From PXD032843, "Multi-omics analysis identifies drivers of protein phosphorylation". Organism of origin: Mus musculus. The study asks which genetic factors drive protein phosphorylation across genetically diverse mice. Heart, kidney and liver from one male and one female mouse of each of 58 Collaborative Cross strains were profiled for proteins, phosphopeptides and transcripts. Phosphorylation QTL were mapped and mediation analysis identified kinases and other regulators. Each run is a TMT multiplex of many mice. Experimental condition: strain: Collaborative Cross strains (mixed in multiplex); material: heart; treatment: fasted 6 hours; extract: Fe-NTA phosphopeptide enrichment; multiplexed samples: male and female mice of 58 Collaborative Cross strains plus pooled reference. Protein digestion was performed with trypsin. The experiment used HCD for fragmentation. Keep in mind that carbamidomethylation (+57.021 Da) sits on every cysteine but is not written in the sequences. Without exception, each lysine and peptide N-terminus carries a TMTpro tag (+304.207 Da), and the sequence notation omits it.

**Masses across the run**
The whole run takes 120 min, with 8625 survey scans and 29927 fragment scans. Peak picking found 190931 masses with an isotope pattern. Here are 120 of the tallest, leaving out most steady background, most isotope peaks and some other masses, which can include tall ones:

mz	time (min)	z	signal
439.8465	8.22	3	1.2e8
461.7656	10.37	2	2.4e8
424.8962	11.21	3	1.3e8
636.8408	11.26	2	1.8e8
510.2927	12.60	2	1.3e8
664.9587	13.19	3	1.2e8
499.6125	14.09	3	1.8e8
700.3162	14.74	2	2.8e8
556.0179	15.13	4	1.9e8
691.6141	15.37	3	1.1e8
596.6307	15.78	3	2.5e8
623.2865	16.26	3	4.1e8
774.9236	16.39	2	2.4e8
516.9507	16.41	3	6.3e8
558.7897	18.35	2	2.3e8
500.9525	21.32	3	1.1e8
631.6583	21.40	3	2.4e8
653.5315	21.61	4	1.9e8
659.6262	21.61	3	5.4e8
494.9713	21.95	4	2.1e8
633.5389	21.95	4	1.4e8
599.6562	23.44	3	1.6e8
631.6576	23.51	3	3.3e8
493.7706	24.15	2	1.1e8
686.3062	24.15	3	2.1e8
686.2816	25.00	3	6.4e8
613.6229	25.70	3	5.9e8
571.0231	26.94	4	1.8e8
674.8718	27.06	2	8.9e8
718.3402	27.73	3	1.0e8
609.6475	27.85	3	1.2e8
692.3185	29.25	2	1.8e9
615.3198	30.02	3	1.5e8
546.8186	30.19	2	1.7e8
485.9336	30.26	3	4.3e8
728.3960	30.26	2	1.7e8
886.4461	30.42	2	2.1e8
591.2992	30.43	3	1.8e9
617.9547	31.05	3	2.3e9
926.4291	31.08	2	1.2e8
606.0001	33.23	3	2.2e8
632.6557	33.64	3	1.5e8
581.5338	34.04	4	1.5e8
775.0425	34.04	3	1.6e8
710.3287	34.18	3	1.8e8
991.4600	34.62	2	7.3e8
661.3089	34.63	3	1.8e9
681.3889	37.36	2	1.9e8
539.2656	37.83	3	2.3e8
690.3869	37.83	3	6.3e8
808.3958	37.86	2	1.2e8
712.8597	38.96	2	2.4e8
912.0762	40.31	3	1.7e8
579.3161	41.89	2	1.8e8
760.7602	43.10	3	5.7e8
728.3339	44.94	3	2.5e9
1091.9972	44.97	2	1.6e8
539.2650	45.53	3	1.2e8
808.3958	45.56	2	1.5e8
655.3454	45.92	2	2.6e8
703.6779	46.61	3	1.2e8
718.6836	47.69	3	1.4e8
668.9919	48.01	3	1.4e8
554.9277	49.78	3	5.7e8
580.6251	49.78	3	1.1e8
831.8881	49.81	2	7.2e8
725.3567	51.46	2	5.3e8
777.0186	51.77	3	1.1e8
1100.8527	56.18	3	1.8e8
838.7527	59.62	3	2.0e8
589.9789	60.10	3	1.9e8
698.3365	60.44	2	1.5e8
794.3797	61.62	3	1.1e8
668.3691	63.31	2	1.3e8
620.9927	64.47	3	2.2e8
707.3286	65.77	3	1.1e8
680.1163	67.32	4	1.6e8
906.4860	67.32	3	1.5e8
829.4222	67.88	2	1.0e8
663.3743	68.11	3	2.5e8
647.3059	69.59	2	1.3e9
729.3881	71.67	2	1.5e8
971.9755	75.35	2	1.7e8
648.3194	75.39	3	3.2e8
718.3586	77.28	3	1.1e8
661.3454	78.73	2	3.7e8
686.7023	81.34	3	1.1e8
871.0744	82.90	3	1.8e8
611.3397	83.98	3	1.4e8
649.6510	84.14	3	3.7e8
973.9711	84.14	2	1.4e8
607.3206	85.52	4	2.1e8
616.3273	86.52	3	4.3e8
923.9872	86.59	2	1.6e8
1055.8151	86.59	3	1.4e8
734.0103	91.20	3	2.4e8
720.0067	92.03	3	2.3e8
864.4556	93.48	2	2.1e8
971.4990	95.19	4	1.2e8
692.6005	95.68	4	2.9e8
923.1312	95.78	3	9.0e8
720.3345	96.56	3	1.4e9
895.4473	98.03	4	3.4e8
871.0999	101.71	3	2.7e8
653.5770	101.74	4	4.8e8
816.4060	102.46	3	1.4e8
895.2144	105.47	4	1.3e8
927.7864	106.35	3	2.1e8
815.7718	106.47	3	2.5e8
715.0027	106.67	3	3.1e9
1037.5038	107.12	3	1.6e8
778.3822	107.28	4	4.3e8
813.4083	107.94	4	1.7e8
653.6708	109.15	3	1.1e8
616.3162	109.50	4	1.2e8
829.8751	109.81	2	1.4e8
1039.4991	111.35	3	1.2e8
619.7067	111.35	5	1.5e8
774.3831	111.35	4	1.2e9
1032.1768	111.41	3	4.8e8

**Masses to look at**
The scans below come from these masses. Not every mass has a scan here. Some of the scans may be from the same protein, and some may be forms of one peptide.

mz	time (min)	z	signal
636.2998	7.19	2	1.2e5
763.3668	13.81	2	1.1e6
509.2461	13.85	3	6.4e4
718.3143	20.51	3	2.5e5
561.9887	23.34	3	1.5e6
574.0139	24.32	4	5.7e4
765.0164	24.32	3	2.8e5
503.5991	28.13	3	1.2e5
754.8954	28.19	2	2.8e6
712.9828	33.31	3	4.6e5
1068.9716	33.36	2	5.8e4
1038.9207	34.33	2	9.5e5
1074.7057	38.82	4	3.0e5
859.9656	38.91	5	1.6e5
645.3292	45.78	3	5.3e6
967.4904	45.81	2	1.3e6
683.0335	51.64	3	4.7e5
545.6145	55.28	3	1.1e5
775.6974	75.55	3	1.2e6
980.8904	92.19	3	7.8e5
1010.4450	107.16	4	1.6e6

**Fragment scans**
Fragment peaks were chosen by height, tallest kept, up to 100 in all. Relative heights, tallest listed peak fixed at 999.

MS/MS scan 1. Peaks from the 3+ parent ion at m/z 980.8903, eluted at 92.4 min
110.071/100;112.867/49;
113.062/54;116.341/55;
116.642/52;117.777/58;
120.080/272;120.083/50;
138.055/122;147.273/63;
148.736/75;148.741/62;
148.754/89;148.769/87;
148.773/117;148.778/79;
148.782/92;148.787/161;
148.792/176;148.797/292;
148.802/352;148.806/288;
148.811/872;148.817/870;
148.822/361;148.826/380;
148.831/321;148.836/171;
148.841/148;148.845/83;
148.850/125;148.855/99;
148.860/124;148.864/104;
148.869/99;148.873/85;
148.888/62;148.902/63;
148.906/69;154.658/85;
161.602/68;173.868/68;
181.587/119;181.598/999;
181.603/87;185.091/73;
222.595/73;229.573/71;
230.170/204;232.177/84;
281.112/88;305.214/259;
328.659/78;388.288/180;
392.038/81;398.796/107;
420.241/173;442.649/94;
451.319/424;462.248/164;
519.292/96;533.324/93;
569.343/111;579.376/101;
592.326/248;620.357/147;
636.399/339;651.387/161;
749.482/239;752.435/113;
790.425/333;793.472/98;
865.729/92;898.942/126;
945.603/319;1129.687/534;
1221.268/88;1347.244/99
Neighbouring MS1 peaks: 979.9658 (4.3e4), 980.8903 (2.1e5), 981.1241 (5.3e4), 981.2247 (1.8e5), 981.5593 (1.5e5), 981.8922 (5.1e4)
Fragment annotation:
mz,ion
451.319,y1
579.376,y2
636.399,y3
749.482,y4
945.603,y6
1129.687,y8
420.241,b1
533.324,b2
620.357,b3
790.425,b5-H3PO4
752.435,b9-H3PO4(2+)
305.214,intact tag
Top candidate: DLSTS[Phospho]PKPSPIPSPVLGQK - low / DLSTSPKPS[Phospho]PIPSPVLGQK - very low / DLST[Phospho]SPKPSPIPSPVLGQK - very low

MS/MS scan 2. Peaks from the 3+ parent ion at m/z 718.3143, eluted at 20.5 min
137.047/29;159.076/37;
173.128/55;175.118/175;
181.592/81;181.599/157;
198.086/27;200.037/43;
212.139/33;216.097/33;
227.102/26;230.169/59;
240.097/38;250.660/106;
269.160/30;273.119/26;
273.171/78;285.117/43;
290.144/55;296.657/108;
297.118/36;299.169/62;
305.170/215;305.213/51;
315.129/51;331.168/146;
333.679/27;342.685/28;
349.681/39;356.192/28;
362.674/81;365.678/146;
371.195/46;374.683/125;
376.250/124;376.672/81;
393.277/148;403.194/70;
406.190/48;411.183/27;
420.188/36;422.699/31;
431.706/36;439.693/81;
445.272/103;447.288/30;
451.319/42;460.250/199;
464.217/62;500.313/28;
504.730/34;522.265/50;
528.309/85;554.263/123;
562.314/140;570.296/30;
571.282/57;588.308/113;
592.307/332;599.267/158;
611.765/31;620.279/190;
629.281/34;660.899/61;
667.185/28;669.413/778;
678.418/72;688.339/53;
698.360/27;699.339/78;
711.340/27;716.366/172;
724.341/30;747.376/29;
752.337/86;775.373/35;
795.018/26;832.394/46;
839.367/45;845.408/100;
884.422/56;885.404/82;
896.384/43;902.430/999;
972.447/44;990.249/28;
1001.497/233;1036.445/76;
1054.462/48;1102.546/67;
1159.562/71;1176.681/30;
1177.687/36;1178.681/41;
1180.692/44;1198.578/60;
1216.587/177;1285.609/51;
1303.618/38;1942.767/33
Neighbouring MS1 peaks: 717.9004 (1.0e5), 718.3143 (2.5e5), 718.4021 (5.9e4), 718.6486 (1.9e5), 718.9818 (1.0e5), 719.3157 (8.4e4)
Fragment annotation:
mz,ion
175.118,y1
290.144,y2
460.250,y4
588.308,y5
716.366,y6
845.408,y7
902.430,y8
1001.497,y9
1102.546,y10
1159.562,y11
1216.587,y12
1303.618,y13
376.250,b1
273.119,y2-NH3
570.296,y5-H2O
571.282,y5-NH3
698.360,y6-H2O
699.339,y6-NH3
349.681,y6-H2O(2+)
884.422,y8-H2O
885.404,y8-NH3
1198.578,y12-H2O
1285.609,y13-H2O
445.272,b2-H3PO4
592.307,b3-H3PO4
752.337,b4-H3PO4
839.367,b5-H3PO4
896.384,b6-H3PO4
1054.462,b8-H3PO4
159.076,internal GT
198.086,internal GGT-H2O
216.097,internal GGT
297.118,internal GEQ-H2O
299.169,internal QGL
315.129,internal GEQ
305.213,intact tag
Top candidate: AS[Phospho]M[Oxidation]CSGGTVGEQQGLDR - very high

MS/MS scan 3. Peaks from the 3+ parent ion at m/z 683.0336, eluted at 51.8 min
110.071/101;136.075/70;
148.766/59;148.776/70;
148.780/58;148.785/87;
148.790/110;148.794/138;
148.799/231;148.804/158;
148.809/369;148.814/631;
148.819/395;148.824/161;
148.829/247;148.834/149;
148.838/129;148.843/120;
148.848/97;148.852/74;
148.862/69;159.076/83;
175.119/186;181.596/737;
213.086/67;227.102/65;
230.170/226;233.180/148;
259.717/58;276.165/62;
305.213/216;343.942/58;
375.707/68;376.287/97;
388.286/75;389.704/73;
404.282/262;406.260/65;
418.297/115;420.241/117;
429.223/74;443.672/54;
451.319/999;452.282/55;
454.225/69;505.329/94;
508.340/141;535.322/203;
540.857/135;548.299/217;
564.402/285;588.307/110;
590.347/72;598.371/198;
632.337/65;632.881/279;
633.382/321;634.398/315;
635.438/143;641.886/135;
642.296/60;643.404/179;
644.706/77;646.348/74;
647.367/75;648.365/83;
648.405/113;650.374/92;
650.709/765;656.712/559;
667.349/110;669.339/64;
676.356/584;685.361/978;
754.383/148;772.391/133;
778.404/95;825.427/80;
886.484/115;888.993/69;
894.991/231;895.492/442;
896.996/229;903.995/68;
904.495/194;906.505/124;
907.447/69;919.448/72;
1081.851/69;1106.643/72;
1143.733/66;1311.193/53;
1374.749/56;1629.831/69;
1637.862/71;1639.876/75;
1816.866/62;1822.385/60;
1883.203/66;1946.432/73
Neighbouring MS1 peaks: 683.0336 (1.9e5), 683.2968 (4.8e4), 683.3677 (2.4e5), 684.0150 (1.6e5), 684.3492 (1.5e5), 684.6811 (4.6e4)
Fragment annotation:
mz,ion
175.119,y1
276.165,y2
588.307,y5
685.361,y6
404.282,b1
535.322,b2
648.405,b3
540.857,b4(2+)
598.371,b5(2+)
667.349,y6-H2O
754.383,y7-H3PO4
632.881,b6-H3PO4(2+)
376.287,a1
650.374,prec-H3PO4(3+)
305.213,intact tag
633.382,b6-H3PO4(2+)+i
Top candidate: VMIKDS[Phospho]PPQSTR - very high

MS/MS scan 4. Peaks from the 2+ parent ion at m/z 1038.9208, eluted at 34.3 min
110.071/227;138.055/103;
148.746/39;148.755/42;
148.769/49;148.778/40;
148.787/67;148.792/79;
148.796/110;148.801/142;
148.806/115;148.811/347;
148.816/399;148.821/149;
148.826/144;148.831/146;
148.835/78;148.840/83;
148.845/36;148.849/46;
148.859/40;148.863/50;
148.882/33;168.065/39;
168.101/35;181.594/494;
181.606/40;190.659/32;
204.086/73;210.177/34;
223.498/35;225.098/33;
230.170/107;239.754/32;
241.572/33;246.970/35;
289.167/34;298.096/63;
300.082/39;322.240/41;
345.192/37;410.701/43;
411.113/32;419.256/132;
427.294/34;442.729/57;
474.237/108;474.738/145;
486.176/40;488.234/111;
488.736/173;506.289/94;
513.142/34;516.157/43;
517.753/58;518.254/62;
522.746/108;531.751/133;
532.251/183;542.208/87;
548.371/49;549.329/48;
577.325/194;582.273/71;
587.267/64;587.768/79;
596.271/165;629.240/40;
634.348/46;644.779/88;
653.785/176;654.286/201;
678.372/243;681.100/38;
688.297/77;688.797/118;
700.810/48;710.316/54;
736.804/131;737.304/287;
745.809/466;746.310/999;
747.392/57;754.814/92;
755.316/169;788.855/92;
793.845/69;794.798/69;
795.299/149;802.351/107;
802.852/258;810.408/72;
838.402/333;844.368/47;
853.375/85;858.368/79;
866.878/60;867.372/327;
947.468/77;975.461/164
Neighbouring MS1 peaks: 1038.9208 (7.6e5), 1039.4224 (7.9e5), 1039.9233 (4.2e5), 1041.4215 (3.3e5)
Fragment annotation:
mz,ion
419.256,b1
506.289,b2
577.325,b3
678.372,b4
838.402,b5
975.461,b6
531.751,b7(2+)
596.271,b8(2+)
653.785,b9(2+)
794.798,b11(2+)
522.746,b7-H2O(2+)
587.267,b8-H2O(2+)
644.779,b9-H2O(2+)
688.297,b10-H3PO4(2+)
745.809,b11-H3PO4(2+)
802.351,b12-H3PO4(2+)
866.878,b13-H3PO4(2+)
549.329,a3
810.408,a5
947.468,a6
486.176,internal TCHS
110.071,imm H
587.768,b8-H2O(2+)+i
654.286,b9(2+)+i
688.797,b10-H3PO4(2+)+i
Top candidate: NSATCHSEDS[Phospho]DLEID - moderate / NSATCHS[Phospho]EDSDLEID - very low

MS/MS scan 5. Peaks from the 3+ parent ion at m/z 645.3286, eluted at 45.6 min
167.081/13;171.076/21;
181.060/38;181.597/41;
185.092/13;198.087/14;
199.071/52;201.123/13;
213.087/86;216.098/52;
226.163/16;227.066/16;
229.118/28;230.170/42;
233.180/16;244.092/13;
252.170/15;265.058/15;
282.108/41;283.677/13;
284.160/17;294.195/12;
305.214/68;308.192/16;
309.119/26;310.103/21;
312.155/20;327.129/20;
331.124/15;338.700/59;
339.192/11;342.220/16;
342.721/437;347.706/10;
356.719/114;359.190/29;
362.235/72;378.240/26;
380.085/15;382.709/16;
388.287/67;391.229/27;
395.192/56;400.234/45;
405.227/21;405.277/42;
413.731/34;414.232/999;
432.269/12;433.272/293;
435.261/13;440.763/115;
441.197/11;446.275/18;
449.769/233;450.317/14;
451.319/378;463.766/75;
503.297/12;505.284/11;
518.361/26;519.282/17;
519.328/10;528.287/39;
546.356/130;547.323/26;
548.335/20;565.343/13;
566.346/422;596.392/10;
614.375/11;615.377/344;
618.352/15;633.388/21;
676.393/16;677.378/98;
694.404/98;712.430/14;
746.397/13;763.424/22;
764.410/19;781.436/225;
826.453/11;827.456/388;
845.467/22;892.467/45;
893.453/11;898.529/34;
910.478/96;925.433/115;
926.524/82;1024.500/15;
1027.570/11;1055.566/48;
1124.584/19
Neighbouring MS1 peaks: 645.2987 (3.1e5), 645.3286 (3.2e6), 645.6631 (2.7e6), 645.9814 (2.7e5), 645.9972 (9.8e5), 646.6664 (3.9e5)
Fragment annotation:
mz,ion
451.319,y1
226.163,y1(2+)
566.346,y2
283.677,y2(2+)
694.404,y3
347.706,y3(2+)
781.436,y4
910.478,y5
1124.584,y7
362.235,b1
433.272,b2
546.356,b3
925.433,b6
1024.500,b7
548.335,y2-H2O
676.393,y3-H2O
677.378,y3-NH3
338.700,y3-H2O(2+)
339.192,y3-NH3(2+)
763.424,y4-H2O
764.410,y4-NH3
382.709,y4-NH3(2+)
892.467,y5-H2O
893.453,y5-NH3
615.377,b4-H3PO4
712.430,b5-H3PO4
827.456,b6-H3PO4
926.524,b7-H3PO4
1055.566,b8-H3PO4
405.277,a2
518.361,a3
185.092,internal PD-CO
198.087,internal SQ-H2O
201.123,internal VE-CO
213.087,internal PD
216.098,internal SQ
229.118,internal VE
244.092,internal QD
265.058,internal S[Phospho]P
312.155,internal PDV
331.124,internal SQD
380.085,internal S[Phospho]PD
441.197,internal PDVE
305.214,intact tag
Top candidate: GAIS[Phospho]PDVESQDK - very high

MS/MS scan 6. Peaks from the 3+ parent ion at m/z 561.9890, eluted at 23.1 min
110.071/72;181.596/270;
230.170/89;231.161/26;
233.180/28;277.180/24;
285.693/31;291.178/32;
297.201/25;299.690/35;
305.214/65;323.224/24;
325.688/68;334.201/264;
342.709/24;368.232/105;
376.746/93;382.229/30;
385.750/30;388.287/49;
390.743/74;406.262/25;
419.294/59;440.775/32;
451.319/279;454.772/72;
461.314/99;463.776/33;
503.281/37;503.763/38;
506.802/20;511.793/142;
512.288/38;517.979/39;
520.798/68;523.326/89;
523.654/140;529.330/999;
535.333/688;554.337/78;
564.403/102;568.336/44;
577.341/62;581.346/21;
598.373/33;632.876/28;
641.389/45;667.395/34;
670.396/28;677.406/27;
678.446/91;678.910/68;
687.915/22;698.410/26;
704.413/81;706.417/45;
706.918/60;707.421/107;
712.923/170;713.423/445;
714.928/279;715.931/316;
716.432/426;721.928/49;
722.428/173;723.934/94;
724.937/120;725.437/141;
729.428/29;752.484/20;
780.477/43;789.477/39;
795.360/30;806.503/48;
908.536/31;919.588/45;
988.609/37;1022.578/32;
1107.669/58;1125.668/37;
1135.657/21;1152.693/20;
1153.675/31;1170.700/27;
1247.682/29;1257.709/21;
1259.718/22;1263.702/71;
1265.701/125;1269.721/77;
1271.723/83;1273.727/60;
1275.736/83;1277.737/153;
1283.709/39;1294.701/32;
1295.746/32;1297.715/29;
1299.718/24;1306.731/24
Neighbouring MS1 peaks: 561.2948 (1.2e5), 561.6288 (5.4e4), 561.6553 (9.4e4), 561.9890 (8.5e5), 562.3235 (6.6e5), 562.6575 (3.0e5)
Fragment annotation:
mz,ion
451.319,y1
564.403,y2
678.446,y3
806.503,y4
919.588,y5
461.314,b1
231.161,b1(2+)
598.373,b2
299.690,b2(2+)
503.763,b5(2+)
789.477,y4-NH3
988.609,y6-H3PO4
1125.668,y7-H3PO4
581.346,b2-NH3
291.178,b2-NH3(2+)
667.395,b3-H3PO4
334.201,b3-H3PO4(2+)
780.477,b4-H3PO4
390.743,b4-H3PO4(2+)
908.536,b5-H3PO4
454.772,b5-H3PO4(2+)
1022.578,b6-H3PO4
511.793,b6-H3PO4(2+)
1135.657,b7-H3PO4
568.336,b7-H3PO4(2+)
529.330,prec-H3PO4(3+)
110.071,imm H
305.214,intact tag
Top candidate: RHS[Phospho]IQNIK - very high

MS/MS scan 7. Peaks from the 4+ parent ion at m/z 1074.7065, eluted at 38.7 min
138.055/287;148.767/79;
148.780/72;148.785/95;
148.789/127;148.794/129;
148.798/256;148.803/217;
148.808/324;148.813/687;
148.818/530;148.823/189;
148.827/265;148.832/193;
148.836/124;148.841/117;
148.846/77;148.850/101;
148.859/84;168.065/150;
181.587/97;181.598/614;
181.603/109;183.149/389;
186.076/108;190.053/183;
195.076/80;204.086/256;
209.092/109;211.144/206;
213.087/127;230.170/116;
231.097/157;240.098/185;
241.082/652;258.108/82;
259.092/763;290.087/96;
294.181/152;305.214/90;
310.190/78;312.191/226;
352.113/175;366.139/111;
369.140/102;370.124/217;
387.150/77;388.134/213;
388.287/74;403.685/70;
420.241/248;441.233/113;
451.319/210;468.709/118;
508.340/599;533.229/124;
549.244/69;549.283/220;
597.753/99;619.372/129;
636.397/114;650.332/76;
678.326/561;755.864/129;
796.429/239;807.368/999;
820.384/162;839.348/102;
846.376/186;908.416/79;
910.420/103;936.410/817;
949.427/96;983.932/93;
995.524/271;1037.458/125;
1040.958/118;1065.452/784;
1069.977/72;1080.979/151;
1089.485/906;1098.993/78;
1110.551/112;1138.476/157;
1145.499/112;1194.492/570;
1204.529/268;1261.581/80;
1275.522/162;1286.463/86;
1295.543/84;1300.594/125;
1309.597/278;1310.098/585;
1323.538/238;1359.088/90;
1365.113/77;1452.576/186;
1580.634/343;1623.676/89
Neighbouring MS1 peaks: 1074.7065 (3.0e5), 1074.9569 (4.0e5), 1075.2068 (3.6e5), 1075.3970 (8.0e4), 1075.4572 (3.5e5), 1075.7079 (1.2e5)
Fragment annotation:
mz,ion
451.319,y1
508.340,y2
636.397,y3
796.429,y4
995.524,y6
1110.551,y7
755.864,y10(2+)
820.384,y11(2+)
949.427,y13(2+)
1138.476,y16(2+)
420.241,b1
549.283,b2
678.326,b3
807.368,b4
936.410,b5
1065.452,b6
1194.492,b7
1323.538,b8
1452.576,b9
1580.634,b10
619.372,y3-NH3
310.190,y3-NH3(2+)
983.932,y14-H3PO4(2+)
1040.958,y15-H3PO4(2+)
1089.485,y16-H3PO4(2+)
1204.529,y18-H3PO4(2+)
1309.597,y20-H3PO4(2+)
650.332,a3
908.416,a5
1037.458,a6
1295.543,a8
183.149,internal PI-CO
211.144,internal PI
213.087,internal TE-H2O
231.097,internal TE
240.098,internal EQ-H2O
241.082,internal EE-H2O
258.108,internal EQ
259.092,internal EE
294.181,internal PIT-H2O
312.191,internal PIT
369.140,internal EEQ-H2O
370.124,internal EEE-H2O
387.150,internal EEQ
388.134,internal EEE
441.233,internal PITE
305.214,intact tag
1310.098,y20-H3PO4(2+)+i
Top candidate: DEEEEEEEEQPITEPNS[Phospho]EEEREDDAQCQGK - very high

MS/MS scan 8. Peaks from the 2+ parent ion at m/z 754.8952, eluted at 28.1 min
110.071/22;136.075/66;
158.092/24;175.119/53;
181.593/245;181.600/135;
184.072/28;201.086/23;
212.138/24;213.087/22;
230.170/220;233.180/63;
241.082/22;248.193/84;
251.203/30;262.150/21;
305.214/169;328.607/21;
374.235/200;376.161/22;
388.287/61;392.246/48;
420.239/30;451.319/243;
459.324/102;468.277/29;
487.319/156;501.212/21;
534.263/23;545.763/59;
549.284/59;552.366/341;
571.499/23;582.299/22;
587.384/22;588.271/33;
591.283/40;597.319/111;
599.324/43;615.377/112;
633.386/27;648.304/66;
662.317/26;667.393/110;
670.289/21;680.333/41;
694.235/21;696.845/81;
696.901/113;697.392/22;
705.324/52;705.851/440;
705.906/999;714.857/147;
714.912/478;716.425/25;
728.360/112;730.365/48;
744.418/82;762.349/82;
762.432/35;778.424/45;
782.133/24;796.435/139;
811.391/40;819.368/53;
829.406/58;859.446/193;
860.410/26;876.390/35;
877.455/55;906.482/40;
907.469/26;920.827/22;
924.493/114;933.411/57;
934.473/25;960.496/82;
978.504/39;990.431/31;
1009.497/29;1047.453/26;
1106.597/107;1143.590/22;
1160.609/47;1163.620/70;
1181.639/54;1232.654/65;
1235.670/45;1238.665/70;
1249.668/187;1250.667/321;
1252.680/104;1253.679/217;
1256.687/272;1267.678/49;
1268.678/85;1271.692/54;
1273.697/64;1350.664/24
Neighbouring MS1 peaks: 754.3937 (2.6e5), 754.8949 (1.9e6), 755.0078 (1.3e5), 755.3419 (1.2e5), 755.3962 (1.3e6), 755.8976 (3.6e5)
Fragment annotation:
mz,ion
451.319,y1
552.366,y2
667.393,y3
796.435,y4
924.493,y5
778.424,y4-H2O
906.482,y5-H2O
907.469,y5-NH3
487.319,b2-H3PO4
615.377,b3-H3PO4
744.418,b4-H3PO4
859.446,b5-H3PO4
960.496,b6-H3PO4
705.906,prec-H3PO4(2+)
305.214,intact tag
Top candidate: S[Phospho]IQEDTK - very high

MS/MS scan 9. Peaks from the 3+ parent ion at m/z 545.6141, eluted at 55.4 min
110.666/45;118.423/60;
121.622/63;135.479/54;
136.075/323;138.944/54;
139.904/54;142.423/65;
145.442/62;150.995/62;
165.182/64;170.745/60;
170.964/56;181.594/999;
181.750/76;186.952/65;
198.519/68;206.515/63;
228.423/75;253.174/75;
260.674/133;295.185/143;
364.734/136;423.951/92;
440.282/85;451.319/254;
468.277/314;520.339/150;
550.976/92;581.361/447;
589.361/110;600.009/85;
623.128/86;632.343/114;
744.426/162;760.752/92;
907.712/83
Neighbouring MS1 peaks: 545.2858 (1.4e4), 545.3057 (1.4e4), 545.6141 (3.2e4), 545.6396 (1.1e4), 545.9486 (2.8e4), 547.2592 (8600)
Fragment annotation:
mz,ion
451.319,y1
468.277,b1
581.361,b2
744.426,b3
520.339,y2-H3PO4
260.674,y2-H3PO4(2+)
440.282,a1
136.075,imm Y
Top candidate: YLYADSS[Phospho]K - low

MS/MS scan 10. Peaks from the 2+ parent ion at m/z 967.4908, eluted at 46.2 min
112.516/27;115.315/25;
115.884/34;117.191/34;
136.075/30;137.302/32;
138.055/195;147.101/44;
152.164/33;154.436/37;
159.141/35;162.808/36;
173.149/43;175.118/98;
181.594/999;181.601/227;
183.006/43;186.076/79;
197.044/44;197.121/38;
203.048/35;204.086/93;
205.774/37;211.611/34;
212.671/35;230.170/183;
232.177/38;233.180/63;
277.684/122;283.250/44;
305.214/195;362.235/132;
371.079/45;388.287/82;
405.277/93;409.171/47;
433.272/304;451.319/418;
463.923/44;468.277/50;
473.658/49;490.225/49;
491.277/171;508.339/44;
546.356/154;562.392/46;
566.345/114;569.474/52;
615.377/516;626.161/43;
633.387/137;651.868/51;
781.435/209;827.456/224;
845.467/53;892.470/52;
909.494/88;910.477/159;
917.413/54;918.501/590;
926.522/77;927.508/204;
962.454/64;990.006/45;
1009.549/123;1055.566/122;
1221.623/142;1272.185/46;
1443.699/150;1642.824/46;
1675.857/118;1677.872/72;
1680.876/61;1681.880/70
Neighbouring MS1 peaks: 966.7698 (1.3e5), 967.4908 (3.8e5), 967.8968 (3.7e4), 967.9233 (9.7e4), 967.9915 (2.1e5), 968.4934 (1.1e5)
The same neutral mass as scan 5, at another charge. Shared peaks include scan 5's b1, b2, b3, y1, y2, y4 and y5.
Fragment annotation:
mz,ion
451.319,y1
566.345,y2
781.435,y4
910.477,y5
1009.549,y6
1221.623,y8
362.235,b1
433.272,b2
546.356,b3
892.470,y5-H2O
615.377,b4-H3PO4
827.456,b6-H3PO4
926.522,b7-H3PO4
1055.566,b8-H3PO4
405.277,a2
918.501,prec-H3PO4(2+)
305.214,intact tag
Top candidate: GAIS[Phospho]PDVESQDK - very high

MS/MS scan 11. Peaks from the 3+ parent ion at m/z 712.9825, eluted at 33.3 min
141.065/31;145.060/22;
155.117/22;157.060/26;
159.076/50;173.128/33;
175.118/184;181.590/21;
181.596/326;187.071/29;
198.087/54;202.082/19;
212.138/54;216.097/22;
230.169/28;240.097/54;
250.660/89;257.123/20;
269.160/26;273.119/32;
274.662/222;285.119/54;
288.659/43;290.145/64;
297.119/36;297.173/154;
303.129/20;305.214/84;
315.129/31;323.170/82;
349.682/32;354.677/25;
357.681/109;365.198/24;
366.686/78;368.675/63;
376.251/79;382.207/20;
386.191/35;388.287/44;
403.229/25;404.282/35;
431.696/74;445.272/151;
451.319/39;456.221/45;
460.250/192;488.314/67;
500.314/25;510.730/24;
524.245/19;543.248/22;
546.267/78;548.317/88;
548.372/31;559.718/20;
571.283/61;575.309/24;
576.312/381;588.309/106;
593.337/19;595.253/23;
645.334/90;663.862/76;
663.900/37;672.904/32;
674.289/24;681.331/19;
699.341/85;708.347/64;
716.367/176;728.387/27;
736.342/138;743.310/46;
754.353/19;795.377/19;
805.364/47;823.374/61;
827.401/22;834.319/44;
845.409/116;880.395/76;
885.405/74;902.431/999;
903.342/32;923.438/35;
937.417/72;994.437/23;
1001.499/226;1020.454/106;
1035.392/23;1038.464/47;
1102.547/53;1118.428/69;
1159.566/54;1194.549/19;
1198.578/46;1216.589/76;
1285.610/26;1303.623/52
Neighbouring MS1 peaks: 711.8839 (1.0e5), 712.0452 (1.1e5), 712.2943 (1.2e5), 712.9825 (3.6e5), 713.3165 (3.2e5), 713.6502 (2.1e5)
Against scan 2, this peptide measures about 16.00 Da lighter. The peaks in common include that scan's y6, y7, y8, y9, y10, y11, y12 and y13.
Fragment annotation:
mz,ion
175.118,y1
290.145,y2
403.229,y3
460.250,y4
588.309,y5
716.367,y6
845.409,y7
902.431,y8
1001.499,y9
1102.547,y10
1159.566,y11
1216.589,y12
1303.623,y13
376.251,b1
543.248,b2
674.289,b3
834.319,b4
1035.392,b7
273.119,y2-NH3
571.283,y5-NH3
699.341,y6-NH3
349.682,y6-H2O(2+)
827.401,y7-H2O
885.405,y8-NH3
1198.578,y12-H2O
1285.610,y13-H2O
445.272,b2-H3PO4
576.312,b3-H3PO4
736.342,b4-H3PO4
823.374,b5-H3PO4
903.342,b5-H2O
880.395,b6-H3PO4
937.417,b7-H3PO4
1038.464,b8-H3PO4
1118.428,b8-H2O
1194.549,b10-H3PO4
141.065,internal GT-H2O
145.060,internal SG
159.076,internal GT
187.071,internal GE
198.087,internal GGT-H2O
202.082,internal SGG
216.097,internal GGT
257.123,internal QQ
297.119,internal GEQ-H2O
303.129,internal SGGT
315.129,internal GEQ
305.214,intact tag
Top candidate: AS[Phospho]MCSGGTVGEQQGLDR - very high

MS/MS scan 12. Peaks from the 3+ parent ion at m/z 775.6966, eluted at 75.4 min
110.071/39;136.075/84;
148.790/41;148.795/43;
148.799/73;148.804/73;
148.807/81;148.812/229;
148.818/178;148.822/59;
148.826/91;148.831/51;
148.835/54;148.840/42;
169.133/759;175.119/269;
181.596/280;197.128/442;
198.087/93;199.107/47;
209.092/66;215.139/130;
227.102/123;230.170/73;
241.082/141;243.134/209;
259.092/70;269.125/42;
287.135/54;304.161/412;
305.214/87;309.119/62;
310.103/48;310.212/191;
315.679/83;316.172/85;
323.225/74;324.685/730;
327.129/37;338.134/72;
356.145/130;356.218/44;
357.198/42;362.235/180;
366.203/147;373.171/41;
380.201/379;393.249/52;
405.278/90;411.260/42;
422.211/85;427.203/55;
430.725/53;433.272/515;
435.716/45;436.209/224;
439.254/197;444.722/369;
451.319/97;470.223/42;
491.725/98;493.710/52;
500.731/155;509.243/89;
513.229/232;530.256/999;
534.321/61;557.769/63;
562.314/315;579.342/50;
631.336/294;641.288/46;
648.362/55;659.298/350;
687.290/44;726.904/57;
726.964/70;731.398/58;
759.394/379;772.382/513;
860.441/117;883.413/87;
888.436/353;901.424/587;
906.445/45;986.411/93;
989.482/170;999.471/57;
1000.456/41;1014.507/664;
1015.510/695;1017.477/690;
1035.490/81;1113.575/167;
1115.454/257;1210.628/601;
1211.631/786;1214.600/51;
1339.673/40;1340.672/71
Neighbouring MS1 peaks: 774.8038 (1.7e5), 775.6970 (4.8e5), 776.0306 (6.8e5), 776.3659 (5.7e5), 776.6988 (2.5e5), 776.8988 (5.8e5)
Fragment annotation:
mz,ion
175.119,y1
304.161,y2
530.256,y4
659.298,y5
772.382,y6
901.424,y7
1014.507,y8
1113.575,y9
1210.628,y10
1339.673,y11
362.235,b1
433.272,b2
562.314,b3
986.411,b6
1115.454,b7
287.135,y2-NH3
513.229,y4-NH3
641.288,y5-H2O
883.413,y7-H2O
631.336,b4-H3PO4
759.394,b5-H3PO4
888.436,b6-H3PO4
1017.477,b7-H3PO4
405.278,a2
534.321,a3
169.133,internal PV-CO
197.128,internal PV
199.107,internal EP-CO
209.092,internal EP-H2O
215.139,internal LE-CO
227.102,internal EP
241.082,internal EE-H2O
243.134,internal LE
259.092,internal EE
310.212,internal PVL
338.134,internal EEP-H2O
356.145,internal EEP
356.218,internal LEL
439.254,internal EPVL
305.214,intact tag
1015.510,y8+i
1211.631,y10+i
Top candidate: GAES[Phospho]QEEPVLELEPEER - very high

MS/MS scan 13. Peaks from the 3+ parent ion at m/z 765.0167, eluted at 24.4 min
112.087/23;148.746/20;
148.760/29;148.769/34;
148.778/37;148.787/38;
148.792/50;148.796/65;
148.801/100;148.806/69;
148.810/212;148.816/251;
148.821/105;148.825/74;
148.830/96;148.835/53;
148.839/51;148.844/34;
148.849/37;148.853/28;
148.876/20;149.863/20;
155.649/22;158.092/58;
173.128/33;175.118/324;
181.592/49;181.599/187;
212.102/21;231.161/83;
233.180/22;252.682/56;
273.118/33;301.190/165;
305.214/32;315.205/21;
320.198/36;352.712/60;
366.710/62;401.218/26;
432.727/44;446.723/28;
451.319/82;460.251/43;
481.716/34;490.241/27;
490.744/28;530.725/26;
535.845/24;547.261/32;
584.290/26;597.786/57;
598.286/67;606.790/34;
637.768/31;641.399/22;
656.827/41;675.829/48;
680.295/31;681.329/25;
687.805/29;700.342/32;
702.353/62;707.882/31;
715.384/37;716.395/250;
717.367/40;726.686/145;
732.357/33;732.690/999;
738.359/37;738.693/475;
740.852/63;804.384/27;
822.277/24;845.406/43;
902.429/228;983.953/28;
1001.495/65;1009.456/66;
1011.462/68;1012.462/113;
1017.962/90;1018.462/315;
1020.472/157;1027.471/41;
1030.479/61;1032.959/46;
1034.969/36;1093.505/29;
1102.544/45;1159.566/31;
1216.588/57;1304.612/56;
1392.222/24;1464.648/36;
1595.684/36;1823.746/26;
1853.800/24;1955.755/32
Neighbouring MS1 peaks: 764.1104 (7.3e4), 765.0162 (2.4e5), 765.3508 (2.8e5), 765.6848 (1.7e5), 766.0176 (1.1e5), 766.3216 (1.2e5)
Relative to scan 11, the neutral mass is about 156.10 Da heavier. The peaks in common include scan 11's y1, y4, y7, y8, y9, y10, y11 and y12.
Fragment annotation:
mz,ion
175.118,y1
460.251,y4
845.406,y7
902.429,y8
1001.495,y9
1102.544,y10
1159.566,y11
1216.588,y12
231.161,b1(2+)
158.092,y1-NH3
273.118,y2-NH3
301.190,b3-H3PO4(2+)
366.710,b4-H3PO4(2+)
446.723,b5-H3PO4(2+)
490.241,b6-H3PO4(2+)
547.261,b8-H3PO4(2+)
597.786,b9-H3PO4(2+)
637.768,b9-H2O(2+)
675.829,b11-H3PO4(2+)
804.384,b13-H3PO4(2+)
732.357,prec-H3PO4(3+)
112.087,imm R-NH3
305.214,intact tag
490.744,b6-H3PO4(2+)+i
598.286,b9-H3PO4(2+)+i
Top candidate: RAS[Phospho]MCSGGTVGEQQGLDR - very high

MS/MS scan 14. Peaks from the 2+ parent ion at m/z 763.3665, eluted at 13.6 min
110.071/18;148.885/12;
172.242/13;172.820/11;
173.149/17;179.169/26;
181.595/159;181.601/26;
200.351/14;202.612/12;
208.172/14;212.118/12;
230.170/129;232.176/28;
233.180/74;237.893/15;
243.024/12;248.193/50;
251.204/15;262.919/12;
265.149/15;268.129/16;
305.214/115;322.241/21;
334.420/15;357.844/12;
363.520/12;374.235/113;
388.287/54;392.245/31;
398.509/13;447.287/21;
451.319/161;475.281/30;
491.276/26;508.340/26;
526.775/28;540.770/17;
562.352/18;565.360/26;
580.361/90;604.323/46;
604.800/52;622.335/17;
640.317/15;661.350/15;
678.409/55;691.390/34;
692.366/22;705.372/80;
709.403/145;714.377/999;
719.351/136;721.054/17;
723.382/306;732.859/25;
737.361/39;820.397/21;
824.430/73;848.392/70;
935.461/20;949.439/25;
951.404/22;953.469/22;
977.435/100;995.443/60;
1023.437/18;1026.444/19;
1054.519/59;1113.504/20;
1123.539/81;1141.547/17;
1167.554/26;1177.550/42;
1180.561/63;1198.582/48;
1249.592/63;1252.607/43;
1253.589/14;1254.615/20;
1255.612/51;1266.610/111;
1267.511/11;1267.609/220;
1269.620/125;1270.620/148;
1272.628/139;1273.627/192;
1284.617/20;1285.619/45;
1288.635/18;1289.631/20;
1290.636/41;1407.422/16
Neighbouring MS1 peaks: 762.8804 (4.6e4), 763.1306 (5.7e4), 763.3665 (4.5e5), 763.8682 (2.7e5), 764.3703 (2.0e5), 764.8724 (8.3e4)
Fragment annotation:
mz,ion
451.319,y1
580.361,y2
709.403,y3
824.430,y4
953.469,y5
1054.519,y6
562.352,y2-H2O
691.390,y3-H2O
935.461,y5-H2O
475.281,b2-H3PO4
604.323,b3-H3PO4
719.351,b4-H3PO4
848.392,b5-H3PO4
977.435,b6-H3PO4
714.377,prec-H3PO4(2+)
305.214,intact tag
Top candidate: S[Phospho]TEDEEK - high / ST[Phospho]EDEEK - very low

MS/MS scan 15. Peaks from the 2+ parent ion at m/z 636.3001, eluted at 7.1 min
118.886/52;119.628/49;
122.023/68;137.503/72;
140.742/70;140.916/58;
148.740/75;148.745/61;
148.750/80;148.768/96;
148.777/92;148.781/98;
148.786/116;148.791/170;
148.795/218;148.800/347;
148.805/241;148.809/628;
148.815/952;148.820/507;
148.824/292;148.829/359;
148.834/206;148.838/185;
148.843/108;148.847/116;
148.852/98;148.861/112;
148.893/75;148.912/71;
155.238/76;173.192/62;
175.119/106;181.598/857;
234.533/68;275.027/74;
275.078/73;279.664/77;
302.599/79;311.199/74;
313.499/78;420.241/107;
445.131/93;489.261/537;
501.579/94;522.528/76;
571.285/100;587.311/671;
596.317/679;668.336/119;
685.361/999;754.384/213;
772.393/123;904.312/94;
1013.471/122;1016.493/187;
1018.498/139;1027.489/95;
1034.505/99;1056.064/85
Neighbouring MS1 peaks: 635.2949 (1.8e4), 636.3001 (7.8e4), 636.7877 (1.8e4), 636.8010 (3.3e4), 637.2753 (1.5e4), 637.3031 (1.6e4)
Fragment annotation:
mz,ion
175.119,y1
685.361,y6
420.241,b1
571.285,y5-NH3
668.336,y6-NH3
754.384,y7-H3PO4
489.261,b2-H3PO4
587.311,prec-H3PO4(2+)
Top candidate: DS[Phospho]PPQSTR - low

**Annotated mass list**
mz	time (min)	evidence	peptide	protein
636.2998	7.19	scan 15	DS[Phospho]PPQSTR (uncertain)	Ehbp1, if the peptide is right
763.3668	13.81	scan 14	S[Phospho]TEDEEK (site uncertain)	Fhod3
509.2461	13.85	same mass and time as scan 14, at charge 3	S[Phospho]TEDEEK (site uncertain)	Fhod3
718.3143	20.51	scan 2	AS[Phospho]M[Oxidation]CSGGTVGEQQGLDR	Fhod3
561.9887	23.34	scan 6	RHS[Phospho]IQNIK	Fhod3
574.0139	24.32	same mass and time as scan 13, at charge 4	RAS[Phospho]MCSGGTVGEQQGLDR	Fhod3
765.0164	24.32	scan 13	RAS[Phospho]MCSGGTVGEQQGLDR	Fhod3
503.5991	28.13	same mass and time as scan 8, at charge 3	S[Phospho]IQEDTK	Ehbp1
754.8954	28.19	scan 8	S[Phospho]IQEDTK	Ehbp1
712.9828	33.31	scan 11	AS[Phospho]MCSGGTVGEQQGLDR	Fhod3
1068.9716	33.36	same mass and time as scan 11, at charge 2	AS[Phospho]MCSGGTVGEQQGLDR	Fhod3
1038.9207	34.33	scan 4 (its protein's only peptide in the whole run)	NSATCHSEDS[Phospho]DLEID (site uncertain)	Pdcl (rests on one peptide)
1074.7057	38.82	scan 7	DEEEEEEEEQPITEPNS[Phospho]EEEREDDAQCQGK	Fhod3
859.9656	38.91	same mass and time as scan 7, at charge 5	DEEEEEEEEQPITEPNS[Phospho]EEEREDDAQCQGK	Fhod3
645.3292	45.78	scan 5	GAIS[Phospho]PDVESQDK	Fhod3
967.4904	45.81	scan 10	GAIS[Phospho]PDVESQDK	Fhod3
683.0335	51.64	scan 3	VMIKDS[Phospho]PPQSTR	Ehbp1
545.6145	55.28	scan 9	YLYADSS[Phospho]K (uncertain)	Ehbp1, if the peptide is right
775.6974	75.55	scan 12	GAES[Phospho]QEEPVLELEPEER	Fhod3
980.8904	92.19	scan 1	DLSTS[Phospho]PKPSPIPSPVLGQK (site uncertain)	Ehbp1
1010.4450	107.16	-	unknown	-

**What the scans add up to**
- Scans 1, 3 and 8: 3 peptides of EH domain-binding protein 1 (Ehbp1, Q69ZW3). These scans cover residues 330-341, 434-452 and 1038-1044 of its 1231 residues. Scans 9 and 15 may belong here too.
- Scans 2, 5, 6, 7, 10, 11, 12, 13 and 14: 7 peptides of FH1/FH2 domain-containing protein 3 (Fhod3, Q76LL6). These scans cover residues 343-360, 365-372, 401-430, 748-764, 847-853 and 918-929 of its 1578 residues.